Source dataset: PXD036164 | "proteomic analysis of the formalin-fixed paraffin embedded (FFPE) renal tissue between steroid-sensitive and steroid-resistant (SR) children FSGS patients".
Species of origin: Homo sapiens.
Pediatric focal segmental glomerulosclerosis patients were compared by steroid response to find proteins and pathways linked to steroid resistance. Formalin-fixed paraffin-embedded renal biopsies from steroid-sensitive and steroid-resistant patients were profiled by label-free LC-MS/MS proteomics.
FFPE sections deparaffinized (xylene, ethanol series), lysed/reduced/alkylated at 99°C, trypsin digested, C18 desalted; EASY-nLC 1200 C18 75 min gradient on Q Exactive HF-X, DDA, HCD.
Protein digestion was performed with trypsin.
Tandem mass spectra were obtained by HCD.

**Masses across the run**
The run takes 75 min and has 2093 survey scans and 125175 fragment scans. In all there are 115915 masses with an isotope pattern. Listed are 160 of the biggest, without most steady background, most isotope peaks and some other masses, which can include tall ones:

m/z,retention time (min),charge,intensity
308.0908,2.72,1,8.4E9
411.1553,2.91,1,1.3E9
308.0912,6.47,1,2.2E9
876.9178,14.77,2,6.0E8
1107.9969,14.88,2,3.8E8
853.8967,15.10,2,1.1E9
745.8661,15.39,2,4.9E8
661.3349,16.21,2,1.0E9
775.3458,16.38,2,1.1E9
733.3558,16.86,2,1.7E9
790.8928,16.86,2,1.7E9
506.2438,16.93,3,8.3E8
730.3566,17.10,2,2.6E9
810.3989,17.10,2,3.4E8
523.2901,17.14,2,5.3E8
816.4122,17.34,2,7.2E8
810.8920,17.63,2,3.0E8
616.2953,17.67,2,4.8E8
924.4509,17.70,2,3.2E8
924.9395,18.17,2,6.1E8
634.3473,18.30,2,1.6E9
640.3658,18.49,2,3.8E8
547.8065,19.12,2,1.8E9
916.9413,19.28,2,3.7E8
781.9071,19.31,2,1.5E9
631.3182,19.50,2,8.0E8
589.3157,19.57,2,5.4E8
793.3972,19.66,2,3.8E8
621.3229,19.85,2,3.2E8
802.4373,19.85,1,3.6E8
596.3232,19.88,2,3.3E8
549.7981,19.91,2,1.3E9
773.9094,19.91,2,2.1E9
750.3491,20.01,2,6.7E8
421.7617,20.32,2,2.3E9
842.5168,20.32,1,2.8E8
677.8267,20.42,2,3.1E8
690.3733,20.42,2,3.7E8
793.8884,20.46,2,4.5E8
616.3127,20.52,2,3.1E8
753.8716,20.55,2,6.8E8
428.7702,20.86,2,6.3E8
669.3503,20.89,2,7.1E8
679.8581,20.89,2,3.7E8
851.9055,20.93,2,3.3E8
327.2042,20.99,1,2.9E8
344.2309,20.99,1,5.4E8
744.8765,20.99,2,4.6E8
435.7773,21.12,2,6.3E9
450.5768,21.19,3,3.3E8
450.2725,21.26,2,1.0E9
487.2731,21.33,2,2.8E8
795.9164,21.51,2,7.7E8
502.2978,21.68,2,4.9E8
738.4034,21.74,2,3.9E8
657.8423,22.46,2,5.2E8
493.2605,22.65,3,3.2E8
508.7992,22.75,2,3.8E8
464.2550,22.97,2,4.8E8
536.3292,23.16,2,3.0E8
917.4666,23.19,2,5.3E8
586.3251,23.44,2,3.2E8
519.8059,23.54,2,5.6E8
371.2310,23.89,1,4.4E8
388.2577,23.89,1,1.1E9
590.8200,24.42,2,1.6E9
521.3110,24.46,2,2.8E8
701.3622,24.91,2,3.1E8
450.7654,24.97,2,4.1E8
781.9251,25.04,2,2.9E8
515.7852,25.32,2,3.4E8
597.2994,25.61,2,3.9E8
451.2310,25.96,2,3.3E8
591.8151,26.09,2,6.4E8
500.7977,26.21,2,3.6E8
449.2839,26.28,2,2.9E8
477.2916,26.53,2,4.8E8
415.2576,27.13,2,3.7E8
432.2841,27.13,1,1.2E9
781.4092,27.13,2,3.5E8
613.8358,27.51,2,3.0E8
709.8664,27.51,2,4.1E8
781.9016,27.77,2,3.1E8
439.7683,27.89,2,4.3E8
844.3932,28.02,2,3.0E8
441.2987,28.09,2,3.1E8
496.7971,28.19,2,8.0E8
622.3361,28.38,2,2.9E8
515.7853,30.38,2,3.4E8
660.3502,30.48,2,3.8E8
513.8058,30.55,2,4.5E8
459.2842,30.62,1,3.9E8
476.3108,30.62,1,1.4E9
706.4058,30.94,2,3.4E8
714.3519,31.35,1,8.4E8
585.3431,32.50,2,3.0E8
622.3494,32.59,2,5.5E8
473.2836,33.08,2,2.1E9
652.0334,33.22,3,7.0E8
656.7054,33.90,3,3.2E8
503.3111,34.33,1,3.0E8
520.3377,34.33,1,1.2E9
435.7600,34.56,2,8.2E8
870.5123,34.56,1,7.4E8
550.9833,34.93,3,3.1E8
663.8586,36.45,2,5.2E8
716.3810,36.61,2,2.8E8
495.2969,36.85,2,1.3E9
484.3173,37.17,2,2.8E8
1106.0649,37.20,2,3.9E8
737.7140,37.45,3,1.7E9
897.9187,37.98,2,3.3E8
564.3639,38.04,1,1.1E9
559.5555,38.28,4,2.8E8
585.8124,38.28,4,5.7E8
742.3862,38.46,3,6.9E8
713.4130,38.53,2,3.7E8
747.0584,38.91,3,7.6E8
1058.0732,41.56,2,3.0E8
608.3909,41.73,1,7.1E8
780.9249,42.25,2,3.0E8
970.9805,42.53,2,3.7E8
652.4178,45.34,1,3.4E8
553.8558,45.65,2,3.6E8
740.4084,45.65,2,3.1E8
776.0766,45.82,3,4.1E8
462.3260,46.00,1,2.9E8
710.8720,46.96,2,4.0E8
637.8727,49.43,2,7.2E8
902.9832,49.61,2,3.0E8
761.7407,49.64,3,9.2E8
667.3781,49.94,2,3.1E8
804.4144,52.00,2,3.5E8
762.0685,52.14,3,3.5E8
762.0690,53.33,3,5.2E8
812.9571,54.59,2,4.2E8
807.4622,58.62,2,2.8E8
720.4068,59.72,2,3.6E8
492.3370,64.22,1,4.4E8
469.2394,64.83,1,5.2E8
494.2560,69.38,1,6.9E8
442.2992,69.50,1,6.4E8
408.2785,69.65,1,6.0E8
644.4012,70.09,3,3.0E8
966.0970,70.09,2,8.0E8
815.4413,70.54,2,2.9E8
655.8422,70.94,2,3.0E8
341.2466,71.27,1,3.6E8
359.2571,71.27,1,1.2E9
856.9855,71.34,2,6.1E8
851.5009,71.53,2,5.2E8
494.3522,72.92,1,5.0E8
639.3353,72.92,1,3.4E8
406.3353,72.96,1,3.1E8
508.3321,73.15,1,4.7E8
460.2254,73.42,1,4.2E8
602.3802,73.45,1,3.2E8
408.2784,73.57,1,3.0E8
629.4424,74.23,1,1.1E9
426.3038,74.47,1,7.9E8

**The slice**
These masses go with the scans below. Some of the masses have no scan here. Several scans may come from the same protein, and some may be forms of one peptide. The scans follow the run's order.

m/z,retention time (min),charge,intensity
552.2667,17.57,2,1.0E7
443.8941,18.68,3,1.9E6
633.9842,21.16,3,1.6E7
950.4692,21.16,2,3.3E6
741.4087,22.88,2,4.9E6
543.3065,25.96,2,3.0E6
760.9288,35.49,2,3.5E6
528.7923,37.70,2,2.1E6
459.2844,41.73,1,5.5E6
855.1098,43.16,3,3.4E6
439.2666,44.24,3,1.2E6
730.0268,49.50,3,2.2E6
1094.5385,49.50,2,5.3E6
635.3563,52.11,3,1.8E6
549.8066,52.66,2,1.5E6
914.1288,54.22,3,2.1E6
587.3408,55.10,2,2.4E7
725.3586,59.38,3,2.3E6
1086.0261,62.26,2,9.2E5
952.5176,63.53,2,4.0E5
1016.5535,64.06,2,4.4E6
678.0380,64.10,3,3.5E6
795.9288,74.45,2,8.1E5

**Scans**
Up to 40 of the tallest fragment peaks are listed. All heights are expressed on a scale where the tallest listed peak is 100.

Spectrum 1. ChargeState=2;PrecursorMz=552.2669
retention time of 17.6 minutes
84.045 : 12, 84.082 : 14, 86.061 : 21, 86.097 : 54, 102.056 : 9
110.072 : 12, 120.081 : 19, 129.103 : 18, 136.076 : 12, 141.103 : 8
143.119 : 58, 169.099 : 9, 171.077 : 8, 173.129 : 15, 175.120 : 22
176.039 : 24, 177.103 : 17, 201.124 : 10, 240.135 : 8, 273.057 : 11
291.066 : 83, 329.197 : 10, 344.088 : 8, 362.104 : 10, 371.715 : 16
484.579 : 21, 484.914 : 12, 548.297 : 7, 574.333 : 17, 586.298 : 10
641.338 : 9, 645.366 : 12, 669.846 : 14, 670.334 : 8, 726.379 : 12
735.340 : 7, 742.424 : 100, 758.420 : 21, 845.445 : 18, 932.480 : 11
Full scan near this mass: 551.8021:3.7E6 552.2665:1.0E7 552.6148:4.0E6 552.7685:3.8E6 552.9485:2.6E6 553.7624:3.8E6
Annotated peaks:
y1 +R: 175.120
y6: 574.333
y7 +A: 645.366
y8 +P: 742.424
y8 2+: 371.715
b1 +(fo)-M(ox): 176.039
b2 +D: 291.066
b3 +A: 362.104
b2-H2O: 273.057
int(APA): 240.135
Potential peptides:
  (fo)-M(ox)DAPASAAAVR (0.85)

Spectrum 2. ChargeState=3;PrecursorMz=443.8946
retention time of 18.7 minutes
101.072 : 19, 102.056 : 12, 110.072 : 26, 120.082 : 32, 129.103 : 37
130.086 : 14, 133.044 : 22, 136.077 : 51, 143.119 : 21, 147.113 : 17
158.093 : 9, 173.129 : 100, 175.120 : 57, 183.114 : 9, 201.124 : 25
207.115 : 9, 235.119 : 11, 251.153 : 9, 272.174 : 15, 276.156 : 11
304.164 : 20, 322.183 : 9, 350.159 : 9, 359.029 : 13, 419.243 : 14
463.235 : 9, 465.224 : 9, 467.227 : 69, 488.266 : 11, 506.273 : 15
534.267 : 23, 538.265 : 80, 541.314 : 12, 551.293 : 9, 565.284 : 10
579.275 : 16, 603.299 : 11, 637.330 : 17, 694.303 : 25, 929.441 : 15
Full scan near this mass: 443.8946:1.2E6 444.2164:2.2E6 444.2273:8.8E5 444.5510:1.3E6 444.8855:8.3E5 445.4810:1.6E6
Annotated peaks:
y1 +R: 175.120
y2 +P: 272.174
y3 +F: 419.243
y4 +S: 506.273
y8: 929.441
y8 2+: 465.224
y10 2+ +SL: 565.284
b2 +TV: 201.124
y1-NH3: 158.093
y4-H2O: 488.266
b2-H2O: 183.114
a2: 173.129
imm H: 110.072
imm F: 120.082
Potential peptides:
  TVSLDNGHSFPR (0.99)

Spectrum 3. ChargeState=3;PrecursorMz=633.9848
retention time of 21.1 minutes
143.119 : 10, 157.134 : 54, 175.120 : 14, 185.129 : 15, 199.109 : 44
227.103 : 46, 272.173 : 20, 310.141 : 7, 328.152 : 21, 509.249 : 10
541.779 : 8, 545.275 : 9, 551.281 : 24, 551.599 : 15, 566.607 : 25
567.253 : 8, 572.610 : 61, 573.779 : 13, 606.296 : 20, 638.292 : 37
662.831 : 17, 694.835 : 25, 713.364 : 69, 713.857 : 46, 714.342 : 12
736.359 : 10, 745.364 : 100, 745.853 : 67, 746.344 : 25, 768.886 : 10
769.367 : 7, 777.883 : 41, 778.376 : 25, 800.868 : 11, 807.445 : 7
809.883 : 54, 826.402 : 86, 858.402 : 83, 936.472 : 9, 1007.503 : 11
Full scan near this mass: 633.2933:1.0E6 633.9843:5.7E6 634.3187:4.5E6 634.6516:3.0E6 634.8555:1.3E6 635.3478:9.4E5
Annotated peaks:
y1 +R: 175.120
y2 +P: 272.173
y8 2+: 509.249
y9 2+ +E: 573.779
y10 2+ +E: 638.292
y11 2+ +I: 694.835
y12 2+ +T: 745.364
y13 2+ +E: 809.883
y14 2+ +P: 858.402
y14 3+: 572.610
b2 +AL: 185.129
y10-CH4SO 2+: 606.296
y12-CH4SO 2+: 713.364
y12-H2O 2+: 736.359
y13-CH4SO 2+: 777.883
y13-H2O 2+: 800.868
b9-H2O: 936.472
a2: 157.134
int(PET-H2O): 310.141
int(PET): 328.152
Potential peptides:
  ALPETIEEAENM(ox)QRPR (0.99)

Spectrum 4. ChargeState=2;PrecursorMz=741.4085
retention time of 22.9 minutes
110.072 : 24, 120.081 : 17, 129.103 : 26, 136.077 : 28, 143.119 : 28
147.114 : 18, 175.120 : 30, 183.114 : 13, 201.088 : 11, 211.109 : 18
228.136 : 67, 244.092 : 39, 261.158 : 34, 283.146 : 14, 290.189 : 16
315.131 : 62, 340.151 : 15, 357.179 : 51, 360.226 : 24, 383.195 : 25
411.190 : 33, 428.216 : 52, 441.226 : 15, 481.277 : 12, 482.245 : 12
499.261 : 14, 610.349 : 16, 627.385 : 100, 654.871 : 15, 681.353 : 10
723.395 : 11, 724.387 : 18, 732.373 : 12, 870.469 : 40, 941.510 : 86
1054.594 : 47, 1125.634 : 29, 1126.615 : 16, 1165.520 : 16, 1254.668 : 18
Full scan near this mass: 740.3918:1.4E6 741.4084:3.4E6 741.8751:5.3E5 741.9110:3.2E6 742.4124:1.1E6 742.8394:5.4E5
Annotated peaks:
y1 +K: 147.114
y2 +N: 261.158
y3 +V: 360.226
y6 +PGL: 627.385
y8 +EN: 870.469
y9 +A: 941.510
y10 +L: 1054.594
y11 +A: 1125.634
y12 +E: 1254.668
b2 +IN: 228.136
b3 +E: 357.179
b4 +A: 428.216
y1-H2O: 129.103
b2-NH3: 211.109
b3-NH3: 340.151
b4-NH3: 411.190
int(EA): 201.088
int(NE): 244.092
int(NEA): 315.131
int(PGLVN): 481.277
Potential peptides:
  INEALAENPGLVNK (0.99)

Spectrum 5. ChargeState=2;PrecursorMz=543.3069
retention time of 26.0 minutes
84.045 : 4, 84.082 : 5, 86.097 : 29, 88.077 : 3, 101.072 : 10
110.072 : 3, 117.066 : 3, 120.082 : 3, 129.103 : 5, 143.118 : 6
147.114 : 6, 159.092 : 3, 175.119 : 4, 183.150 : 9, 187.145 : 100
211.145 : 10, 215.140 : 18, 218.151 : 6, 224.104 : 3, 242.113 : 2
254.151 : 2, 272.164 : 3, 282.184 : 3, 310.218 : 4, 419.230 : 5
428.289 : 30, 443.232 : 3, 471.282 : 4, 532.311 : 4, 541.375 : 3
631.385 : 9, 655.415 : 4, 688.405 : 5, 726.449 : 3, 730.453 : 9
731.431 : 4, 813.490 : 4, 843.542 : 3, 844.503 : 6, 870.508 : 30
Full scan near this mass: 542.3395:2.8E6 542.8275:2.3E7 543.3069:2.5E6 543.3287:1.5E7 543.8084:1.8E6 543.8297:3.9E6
Annotated peaks:
y1 +R: 175.119
y6: 688.405
y8 +GV: 844.503
y9 2+ +P: 471.282
b2 +(cam)-SP: 242.113
b2-H2O: 224.104
a1: 117.066
imm E-H2O: 84.045
imm L/I: 86.097
Potential peptides:
  (cam)-SPGVAELSLR (0.40)

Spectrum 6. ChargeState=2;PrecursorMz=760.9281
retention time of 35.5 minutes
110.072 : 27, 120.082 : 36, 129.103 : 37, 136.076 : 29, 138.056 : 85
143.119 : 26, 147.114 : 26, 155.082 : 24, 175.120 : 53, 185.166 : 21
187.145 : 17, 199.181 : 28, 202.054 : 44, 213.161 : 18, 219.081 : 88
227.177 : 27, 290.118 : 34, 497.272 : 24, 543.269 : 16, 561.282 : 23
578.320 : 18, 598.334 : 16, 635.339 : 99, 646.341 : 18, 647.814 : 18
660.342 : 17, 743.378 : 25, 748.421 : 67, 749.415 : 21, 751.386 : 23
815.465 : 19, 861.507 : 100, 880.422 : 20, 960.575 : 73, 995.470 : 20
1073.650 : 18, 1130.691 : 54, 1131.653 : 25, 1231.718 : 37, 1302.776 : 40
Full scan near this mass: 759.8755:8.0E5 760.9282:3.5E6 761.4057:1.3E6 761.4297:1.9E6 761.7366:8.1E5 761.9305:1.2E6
Annotated peaks:
y1 +K: 147.114
y6: 578.320
y7 +G: 635.339
y8 +I: 748.421
y9 +L: 861.507
y10 +V: 960.575
y11 +L: 1073.650
y12 +G: 1130.691
y13 +T: 1231.718
y14 +A: 1302.776
b2 +AM(ox): 219.081
b3 +A: 290.118
b7: 660.342
y1-H2O: 129.103
b2-CH4SO: 155.082
b6-CH4SO: 497.272
b6-H2O: 543.269
int(LV-CO): 185.166
int(LI-CO): 199.181
int(LV): 213.161
int(LI): 227.177
Potential peptides:
  AM(ox)ATGLVLIGTGSSVK (0.99)

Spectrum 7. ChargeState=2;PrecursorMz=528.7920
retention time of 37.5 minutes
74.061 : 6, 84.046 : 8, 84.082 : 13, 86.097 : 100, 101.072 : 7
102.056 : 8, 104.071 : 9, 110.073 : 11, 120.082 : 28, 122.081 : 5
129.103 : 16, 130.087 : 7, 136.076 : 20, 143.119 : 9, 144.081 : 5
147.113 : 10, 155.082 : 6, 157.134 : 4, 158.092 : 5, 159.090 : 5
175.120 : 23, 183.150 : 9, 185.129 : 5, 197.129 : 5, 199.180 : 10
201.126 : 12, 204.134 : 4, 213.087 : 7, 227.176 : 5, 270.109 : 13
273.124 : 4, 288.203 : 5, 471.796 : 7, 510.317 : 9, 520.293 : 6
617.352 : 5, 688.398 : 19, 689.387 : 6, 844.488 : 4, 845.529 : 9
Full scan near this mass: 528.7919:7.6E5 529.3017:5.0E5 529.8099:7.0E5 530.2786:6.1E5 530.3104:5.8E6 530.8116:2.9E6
Annotated peaks:
y1 +R: 175.120
y2 +L: 288.203
y6: 688.398
y8 +GV: 844.488
b2 +(fo)-SP: 213.087
b3 +G: 270.109
y1-NH3: 158.092
int(PG): 155.082
imm E-H2O: 84.046
imm L/I: 86.097
imm E: 102.056
Potential peptides:
  (fo)-SPGVAELSLR (0.85)

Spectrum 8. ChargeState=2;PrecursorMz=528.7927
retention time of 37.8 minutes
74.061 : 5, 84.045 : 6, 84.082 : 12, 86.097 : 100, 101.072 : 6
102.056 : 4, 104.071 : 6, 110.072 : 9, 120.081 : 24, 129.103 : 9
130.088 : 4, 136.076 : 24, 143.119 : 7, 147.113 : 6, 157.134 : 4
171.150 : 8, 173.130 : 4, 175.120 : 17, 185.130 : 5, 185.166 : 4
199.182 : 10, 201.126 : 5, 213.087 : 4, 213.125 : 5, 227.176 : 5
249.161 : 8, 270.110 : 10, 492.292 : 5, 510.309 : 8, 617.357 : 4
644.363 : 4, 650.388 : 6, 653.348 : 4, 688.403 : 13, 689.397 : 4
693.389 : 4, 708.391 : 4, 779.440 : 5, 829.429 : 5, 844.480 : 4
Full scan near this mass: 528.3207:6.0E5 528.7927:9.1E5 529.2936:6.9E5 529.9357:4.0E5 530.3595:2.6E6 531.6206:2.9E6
The same precursor as scan 7 and at about the same time. The peaks in common include that scan's b2, b3, y1, y6 and y8.
Annotated peaks:
y1 +R: 175.120
y5: 617.357
y6 +A: 688.403
y8 +GV: 844.480
b2 +(fo)-SP: 213.087
b3 +G: 270.110
int(LS-CO): 173.130
int(LS): 201.126
imm E-H2O: 84.045
imm L/I: 86.097
imm E: 102.056
Potential peptides:
  (fo)-SPGVAELSLR (0.85)

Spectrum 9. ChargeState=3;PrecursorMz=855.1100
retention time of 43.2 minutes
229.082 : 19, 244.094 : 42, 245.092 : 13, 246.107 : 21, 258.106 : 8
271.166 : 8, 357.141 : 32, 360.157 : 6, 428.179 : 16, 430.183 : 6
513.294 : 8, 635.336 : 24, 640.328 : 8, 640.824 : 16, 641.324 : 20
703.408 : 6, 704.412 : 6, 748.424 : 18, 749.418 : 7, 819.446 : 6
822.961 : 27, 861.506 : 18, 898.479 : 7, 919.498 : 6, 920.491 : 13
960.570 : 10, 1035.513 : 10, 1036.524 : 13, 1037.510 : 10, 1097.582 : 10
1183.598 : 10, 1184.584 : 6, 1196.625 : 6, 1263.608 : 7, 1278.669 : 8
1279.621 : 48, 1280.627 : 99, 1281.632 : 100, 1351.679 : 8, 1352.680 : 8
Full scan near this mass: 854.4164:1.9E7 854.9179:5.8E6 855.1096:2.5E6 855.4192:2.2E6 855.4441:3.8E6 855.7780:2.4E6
Against scan 6, this peptide measures about 1042.47 Da heavier. Shared peaks include scan 6's y7, y8, y9 and y10.
Annotated peaks:
y7: 635.336
y8 +I: 748.424
y9 +L: 861.506
y10 +V: 960.570
b3 +AAD: 258.106
Potential peptides:
  AADPTFVM(ox)GHAM(ox)ATGLVLIGTGSSVK (0.60)

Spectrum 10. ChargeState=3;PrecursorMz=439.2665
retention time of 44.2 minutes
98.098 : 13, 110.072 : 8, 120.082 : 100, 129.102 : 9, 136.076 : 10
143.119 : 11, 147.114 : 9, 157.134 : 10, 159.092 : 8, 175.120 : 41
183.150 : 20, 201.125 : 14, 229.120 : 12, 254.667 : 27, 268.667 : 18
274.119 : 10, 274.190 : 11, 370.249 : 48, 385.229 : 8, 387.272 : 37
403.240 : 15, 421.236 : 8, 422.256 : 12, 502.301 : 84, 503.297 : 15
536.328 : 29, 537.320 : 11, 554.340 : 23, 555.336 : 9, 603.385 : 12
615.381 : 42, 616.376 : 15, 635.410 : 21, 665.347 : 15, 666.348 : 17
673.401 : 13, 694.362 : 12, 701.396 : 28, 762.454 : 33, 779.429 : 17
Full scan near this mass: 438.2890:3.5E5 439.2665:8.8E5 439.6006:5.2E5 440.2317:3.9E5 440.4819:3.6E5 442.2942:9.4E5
Annotated peaks:
y1 +R: 175.120
y2 +V: 274.190
y3 +L: 387.272
y4 +D: 502.301
y5 +L: 615.381
y6 +F: 762.454
b3 +K(me)LN: 370.249
b5 +PS: 554.340
b6 +F: 701.396
b5-H2O: 536.328
b5-H2O 2+: 268.667
int(LD-CO): 201.125
int(LD): 229.120
imm F: 120.082
Potential peptides:
  K(me)LNPSFLDLVR (0.85)

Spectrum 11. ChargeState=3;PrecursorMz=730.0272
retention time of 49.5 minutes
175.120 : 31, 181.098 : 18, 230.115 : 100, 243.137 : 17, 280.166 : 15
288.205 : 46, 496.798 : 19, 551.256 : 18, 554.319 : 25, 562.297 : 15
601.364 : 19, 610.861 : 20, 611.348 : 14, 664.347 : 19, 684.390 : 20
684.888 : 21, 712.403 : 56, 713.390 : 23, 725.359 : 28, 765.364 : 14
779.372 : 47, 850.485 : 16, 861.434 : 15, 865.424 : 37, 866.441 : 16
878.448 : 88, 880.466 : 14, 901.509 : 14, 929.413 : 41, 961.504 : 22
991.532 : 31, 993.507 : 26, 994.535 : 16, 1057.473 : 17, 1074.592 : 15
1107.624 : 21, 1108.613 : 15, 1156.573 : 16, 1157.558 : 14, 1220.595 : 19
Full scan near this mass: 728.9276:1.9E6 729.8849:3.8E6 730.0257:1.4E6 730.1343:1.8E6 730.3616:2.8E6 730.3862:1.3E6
Annotated peaks:
y1 +R: 175.120
y5: 562.297
y6 +Y: 725.359
y8 +GM(ox): 929.413
y9 +Q: 1057.473
Potential peptides:
  SNGWILPTVYQGM(ox)YNATTR (0.90)

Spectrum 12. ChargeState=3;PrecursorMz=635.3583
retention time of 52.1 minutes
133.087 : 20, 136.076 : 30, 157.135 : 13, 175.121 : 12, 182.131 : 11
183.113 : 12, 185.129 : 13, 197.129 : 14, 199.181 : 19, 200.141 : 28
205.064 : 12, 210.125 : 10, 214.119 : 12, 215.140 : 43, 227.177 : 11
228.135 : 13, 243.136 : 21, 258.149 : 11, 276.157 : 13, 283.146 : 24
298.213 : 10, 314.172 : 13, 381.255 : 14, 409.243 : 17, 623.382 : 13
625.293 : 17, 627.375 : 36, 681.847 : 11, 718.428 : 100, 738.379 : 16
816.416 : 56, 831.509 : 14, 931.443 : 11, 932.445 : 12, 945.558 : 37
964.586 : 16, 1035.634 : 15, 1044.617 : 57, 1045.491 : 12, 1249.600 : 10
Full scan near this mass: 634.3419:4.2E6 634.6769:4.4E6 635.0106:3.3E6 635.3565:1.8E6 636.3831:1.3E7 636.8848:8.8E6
Annotated peaks:
y9: 964.586
y10 +A: 1035.634
y12 2+ +PL: 623.382
a2: 283.146
imm Y: 136.076
Potential peptides:
  FYAYNPLAGGLLTGK(me2)YK (0.25)
  FYAYNPLAGGLLTGKYK(me2) (0.10)

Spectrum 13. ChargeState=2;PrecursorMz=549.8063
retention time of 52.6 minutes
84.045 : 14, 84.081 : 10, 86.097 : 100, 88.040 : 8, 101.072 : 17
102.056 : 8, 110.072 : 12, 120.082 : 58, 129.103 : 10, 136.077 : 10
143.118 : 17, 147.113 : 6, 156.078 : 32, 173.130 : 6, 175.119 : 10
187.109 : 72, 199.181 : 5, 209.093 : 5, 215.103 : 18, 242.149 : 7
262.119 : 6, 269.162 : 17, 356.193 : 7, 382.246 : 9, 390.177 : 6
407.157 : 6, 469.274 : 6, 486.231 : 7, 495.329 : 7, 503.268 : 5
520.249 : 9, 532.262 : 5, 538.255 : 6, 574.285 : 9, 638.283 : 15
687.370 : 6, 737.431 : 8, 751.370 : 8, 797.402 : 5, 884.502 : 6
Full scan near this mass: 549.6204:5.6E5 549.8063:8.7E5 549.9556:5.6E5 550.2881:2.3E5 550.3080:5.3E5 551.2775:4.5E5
Annotated peaks:
y1 +H: 156.078
y2 +I: 269.162
y3 +L: 382.246
y4 +L: 495.329
y6 +NQ: 737.431
y7 +F: 884.502
b2 +DV: 215.103
a1: 88.040
a2: 187.109
int(QL): 242.149
int(FN): 262.119
int(NQL): 356.193
int(FNQ): 390.177
imm Q-NH3: 84.045
imm L/I: 86.097
imm Q: 101.072
imm H: 110.072
imm F: 120.082
Potential peptides:
  DVFNQLLIH (0.99)

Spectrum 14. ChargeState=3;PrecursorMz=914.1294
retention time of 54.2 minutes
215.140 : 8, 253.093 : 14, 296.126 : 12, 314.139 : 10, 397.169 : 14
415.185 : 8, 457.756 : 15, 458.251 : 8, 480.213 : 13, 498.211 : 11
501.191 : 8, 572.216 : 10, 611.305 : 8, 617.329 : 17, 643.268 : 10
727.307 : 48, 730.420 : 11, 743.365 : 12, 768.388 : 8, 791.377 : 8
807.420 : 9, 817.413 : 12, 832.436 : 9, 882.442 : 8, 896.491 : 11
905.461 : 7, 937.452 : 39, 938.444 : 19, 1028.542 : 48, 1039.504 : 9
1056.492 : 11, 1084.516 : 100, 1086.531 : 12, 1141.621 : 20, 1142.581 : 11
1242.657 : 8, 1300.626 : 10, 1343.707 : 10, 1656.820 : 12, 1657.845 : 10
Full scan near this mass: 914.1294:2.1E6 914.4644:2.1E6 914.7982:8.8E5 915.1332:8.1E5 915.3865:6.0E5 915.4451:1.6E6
Annotated peaks:
y6: 617.329
y7 +L: 730.420
y9 2+ +PS: 457.756
y10 +N: 1028.542
y11 +L: 1141.621
y12 +T: 1242.657
y13 +T: 1343.707
y16 +PSE: 1656.820
b2 +HD: 253.093
b6: 727.307
b8 +PL: 937.452
b9 +F: 1084.516
y9-H2O: 896.491
b14-H2O 2+: 791.377
int(TL): 215.140
int(PSET): 415.185
Potential peptides:
  HDPTFEPLFPSETTLNPSLAQEAAK (0.90)

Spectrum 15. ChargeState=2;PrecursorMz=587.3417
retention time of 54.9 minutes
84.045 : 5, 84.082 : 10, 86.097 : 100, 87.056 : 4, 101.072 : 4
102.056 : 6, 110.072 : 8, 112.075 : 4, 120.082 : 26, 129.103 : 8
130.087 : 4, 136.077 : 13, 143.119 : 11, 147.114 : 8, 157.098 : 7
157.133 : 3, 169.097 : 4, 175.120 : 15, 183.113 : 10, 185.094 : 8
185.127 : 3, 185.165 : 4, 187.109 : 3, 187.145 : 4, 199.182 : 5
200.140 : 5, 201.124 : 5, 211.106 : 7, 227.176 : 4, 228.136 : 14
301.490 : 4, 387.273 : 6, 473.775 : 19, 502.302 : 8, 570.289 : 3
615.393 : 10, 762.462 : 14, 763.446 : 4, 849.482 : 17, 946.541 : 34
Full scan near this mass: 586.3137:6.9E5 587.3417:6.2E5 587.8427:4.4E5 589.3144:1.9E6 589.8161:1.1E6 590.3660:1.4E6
Against scan 10, this peptide measures about 142.11 Da lighter. Recurring here: scan 10's y1, y3, y4, y5 and y6. Shifted by that mass: that scan's b3 to 228.136 (b2 here).
Annotated peaks:
y1 +R: 175.120
y3 +LV: 387.273
y4 +D: 502.302
y5 +L: 615.393
y6 +F: 762.462
y7 +S: 849.482
y8 +P: 946.541
y8 2+: 473.775
b2 +LN: 228.136
b2-NH3: 211.106
a2: 200.140
int(PS-CO): 157.098
int(PS): 185.094
imm L/I: 86.097
imm N: 87.056
imm F: 120.082
Potential peptides:
  LNPSFLDLVR (0.99)

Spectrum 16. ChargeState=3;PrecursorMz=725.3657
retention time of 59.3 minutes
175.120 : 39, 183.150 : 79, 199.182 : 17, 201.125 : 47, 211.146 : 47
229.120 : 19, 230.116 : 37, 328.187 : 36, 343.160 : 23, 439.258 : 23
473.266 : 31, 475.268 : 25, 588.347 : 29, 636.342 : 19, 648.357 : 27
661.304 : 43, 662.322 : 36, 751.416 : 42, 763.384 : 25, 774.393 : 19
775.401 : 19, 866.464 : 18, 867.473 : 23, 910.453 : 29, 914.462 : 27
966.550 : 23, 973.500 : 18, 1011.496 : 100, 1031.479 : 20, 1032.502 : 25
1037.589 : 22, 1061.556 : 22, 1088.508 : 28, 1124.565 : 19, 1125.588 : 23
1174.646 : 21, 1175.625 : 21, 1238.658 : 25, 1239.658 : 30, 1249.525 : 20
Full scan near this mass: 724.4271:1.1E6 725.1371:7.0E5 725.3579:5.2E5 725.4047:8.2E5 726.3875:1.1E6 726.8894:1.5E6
Annotated peaks:
y1 +R: 175.120
y4 +SVN: 475.268
y5 +L: 588.347
y6 +Y: 751.416
y7 +Y: 914.462
Potential peptides:
  TWGPPFVGTESTYYLSVNR (0.90)

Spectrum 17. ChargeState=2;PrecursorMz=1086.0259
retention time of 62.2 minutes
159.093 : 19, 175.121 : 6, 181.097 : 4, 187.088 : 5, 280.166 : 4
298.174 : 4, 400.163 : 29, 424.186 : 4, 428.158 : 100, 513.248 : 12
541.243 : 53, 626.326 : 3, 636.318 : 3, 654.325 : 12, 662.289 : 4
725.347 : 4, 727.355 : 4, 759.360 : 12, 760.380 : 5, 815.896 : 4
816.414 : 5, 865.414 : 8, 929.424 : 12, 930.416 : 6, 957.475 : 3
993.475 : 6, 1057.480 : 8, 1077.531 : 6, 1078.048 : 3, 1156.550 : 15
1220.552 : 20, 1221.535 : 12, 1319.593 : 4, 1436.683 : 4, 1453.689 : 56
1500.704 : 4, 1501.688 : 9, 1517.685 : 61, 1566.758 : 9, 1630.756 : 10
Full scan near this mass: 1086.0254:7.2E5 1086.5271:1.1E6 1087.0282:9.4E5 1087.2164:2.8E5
Compared with scan 11, this peptide measures about 17.02 Da lighter. Recurring here: that scan's y1, y6, y8 and y9.
Annotated peaks:
y1 +R: 175.121
y6: 725.347
y8 +GM(ox): 929.424
y9 +Q: 1057.480
y10 +Y: 1220.552
y11 +V: 1319.593
y13 +PT: 1517.685
y13 2+: 759.360
y14 2+ +L: 815.896
b4: 428.158
b5 +I: 541.243
b6 +L: 654.325
y8-CH4SO: 865.414
y9-CH4SO: 993.475
y10-CH4SO: 1156.550
y13-NH3: 1500.704
b6-H2O: 636.318
a4: 400.163
a5: 513.248
imm W: 159.093
Potential peptides:
  SN(-nh3)GWILPTVYQGM(ox)YNATTR (0.70)

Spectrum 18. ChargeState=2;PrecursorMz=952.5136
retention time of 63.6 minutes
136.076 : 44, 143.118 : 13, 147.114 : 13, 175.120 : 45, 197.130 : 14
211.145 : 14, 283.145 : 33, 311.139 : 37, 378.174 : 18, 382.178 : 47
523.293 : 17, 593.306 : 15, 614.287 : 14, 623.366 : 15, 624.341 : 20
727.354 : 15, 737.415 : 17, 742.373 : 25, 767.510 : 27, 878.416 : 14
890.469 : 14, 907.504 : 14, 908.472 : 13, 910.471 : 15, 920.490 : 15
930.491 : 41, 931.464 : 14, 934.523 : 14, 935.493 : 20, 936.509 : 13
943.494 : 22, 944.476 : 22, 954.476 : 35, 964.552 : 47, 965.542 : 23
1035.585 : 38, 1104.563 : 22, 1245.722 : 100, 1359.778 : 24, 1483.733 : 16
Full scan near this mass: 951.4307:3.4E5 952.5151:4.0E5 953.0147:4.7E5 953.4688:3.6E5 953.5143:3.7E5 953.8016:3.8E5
Annotated peaks:
y1 +K: 147.114
y4 +GK(fo)Y: 523.293
y5 +T: 624.341
y6 +L: 737.415
y9 +GGL: 964.552
y10 +A: 1035.585
y12 +PL: 1245.722
y12 2+: 623.366
y13 +N: 1359.778
b2 +FY: 311.139
b3 +A: 382.178
a2: 283.145
prec-H2O 2+: 943.494
int(PL): 211.145
imm Y: 136.076
Potential peptides:
  FYAYNPLAGGLLTGK(fo)YK (0.85)

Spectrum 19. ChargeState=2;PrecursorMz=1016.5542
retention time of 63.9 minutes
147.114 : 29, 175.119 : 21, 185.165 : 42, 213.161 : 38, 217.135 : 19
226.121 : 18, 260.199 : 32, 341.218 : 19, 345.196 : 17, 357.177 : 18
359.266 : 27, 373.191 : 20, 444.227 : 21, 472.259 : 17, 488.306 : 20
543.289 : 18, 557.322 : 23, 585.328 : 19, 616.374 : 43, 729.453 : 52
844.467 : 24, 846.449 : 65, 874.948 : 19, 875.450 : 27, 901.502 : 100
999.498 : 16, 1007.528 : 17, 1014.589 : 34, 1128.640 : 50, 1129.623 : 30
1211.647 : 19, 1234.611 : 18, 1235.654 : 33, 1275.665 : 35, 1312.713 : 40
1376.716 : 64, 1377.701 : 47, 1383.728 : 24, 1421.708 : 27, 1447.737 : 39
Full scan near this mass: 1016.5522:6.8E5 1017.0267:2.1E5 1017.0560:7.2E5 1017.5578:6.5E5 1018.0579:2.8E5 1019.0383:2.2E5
Annotated peaks:
y1 +K: 147.114
y2 +I: 260.199
y3 +V: 359.266
y4 +E: 488.306
y6 +GA: 616.374
y7 +L: 729.453
y8 +D: 844.467
y9 +G: 901.502
y10 +L: 1014.589
y11 +N: 1128.640
y12 +M(ox): 1275.665
y13 +T: 1376.716
y14 +A: 1447.737
y16 2+ +PF: 846.449
y17 2+ +G: 874.948
b2 +VL: 213.161
b4 +AG: 341.218
b6 +PF: 585.328
y13-CH4SO: 1312.713
a2: 185.165
prec-H2O 2+: 1007.528
int(AGP): 226.121
int(DLGA): 357.177
int(AGPF): 373.191
y17 2+ isotope: 875.450
Potential peptides:
  VLAGPFATM(ox)NLGDLGAEVIK (0.99)

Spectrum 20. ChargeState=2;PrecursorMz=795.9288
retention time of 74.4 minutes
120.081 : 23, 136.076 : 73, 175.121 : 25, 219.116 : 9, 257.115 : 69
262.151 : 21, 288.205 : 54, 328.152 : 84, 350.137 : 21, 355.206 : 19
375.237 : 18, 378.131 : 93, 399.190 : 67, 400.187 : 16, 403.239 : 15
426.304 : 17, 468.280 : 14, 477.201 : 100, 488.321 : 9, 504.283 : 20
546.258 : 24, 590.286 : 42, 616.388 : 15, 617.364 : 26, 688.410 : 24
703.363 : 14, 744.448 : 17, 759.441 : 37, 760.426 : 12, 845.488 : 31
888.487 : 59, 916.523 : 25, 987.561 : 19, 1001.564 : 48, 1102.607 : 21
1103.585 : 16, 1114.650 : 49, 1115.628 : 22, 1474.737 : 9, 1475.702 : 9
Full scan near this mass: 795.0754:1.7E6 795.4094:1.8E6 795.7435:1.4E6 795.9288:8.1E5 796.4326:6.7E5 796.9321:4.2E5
Annotated peaks:
y1 +R: 175.121
y2 +L: 288.205
y3 +D: 403.239
y4 +T: 504.283
y5 +L: 617.364
y6 +A: 688.410
y7 +A: 759.441
y8 +E: 888.487
y9 +L: 1001.564
y10 +L: 1114.650
b3 +(fo)-GEY: 378.131
b4 +V: 477.201
b5 +L: 590.286
b6 +L: 703.363
a3: 350.137
imm Y: 136.076
Potential peptides:
  (fo)-GEYVLLEAALTDLR (0.85)

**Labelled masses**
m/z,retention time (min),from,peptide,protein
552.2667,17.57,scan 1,(fo)-M(ox)DAPASAAAVR,AKR7A2
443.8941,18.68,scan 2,TVSLDNGHSFPR,SUSD2
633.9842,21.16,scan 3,ALPETIEEAENM(ox)QRPR,SLC22A2
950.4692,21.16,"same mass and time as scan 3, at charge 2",ALPETIEEAENM(ox)QRPR,SLC22A2
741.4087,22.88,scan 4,INEALAENPGLVNK,GCSH
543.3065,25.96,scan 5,(cam)-SPGVAELSLR (only a guess),"SLC22A2, if the peptide is right"
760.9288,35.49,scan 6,AM(ox)ATGLVLIGTGSSVK,TTC38
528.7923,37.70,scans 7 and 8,(fo)-SPGVAELSLR,SLC22A2
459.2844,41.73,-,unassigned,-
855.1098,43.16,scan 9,AADPTFVM(ox)GHAM(ox)ATGLVLIGTGSSVK (uncertain),"TTC38, if the peptide is right"
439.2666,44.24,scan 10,K(me)LNPSFLDLVR,SLC22A2
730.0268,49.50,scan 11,SNGWILPTVYQGM(ox)YNATTR,AKR7A2
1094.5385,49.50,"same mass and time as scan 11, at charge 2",SNGWILPTVYQGM(ox)YNATTR,AKR7A2
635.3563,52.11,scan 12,FYAYNPLAGGLLTGK(me2)YK (only a guess),"AKR7A2 (or a close relative), if the peptide is right"
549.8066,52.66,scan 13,DVFNQLLIH,TTC38
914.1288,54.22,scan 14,HDPTFEPLFPSETTLNPSLAQEAAK,SUSD2
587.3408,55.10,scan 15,LNPSFLDLVR,SLC22A2
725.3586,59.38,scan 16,TWGPPFVGTESTYYLSVNR,SUGCT
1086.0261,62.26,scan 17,SN(-nh3)GWILPTVYQGM(ox)YNATTR (uncertain),"AKR7A2, if the peptide is right"
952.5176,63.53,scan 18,FYAYNPLAGGLLTGK(fo)YK,AKR7A2 (or a close relative)
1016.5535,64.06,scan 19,VLAGPFATM(ox)NLGDLGAEVIK,SUGCT
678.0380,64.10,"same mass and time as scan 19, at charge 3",VLAGPFATM(ox)NLGDLGAEVIK,SUGCT
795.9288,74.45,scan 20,(fo)-GEYVLLEAALTDLR,SUSD2

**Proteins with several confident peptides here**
- Scans 1, 11 and 18: 3 peptides of Aflatoxin B1 aldehyde reductase member 2 (AKR7A2, O43488). These scans cover residues 51-61, 187-205 and 222-238 of its 359 residues. 1 of the peptides could also come from a close relative. Scans 12 and 17 may belong here too.
- Scans 2, 14 and 20: 3 peptides of Sushi domain-containing protein 2 (SUSD2, Q9UGT4). These scans cover residues 129-140, 469-482 and 657-681 of its 822 residues.
- Scans 3, 7, 8, 10 and 15: 4 peptides of Solute carrier family 22 member 2 (SLC22A2, O15244). These scans cover residues 53-62, 330-340 and 521-536 of its 555 residues. Scan 5 may belong here too.
- Scans 6 and 13: 2 peptides of Tetratricopeptide repeat protein 38 (TTC38, Q5R3I4). These scans cover residues 69-84 and 416-424 of its 469 residues. Scan 9 may belong here too.
- Scans 16 and 19: 2 peptides of Succinyl-CoA:glutarate CoA-transferase (SUGCT, Q9HAC7). These scans cover residues 52-71 and 83-101 of its 438 residues.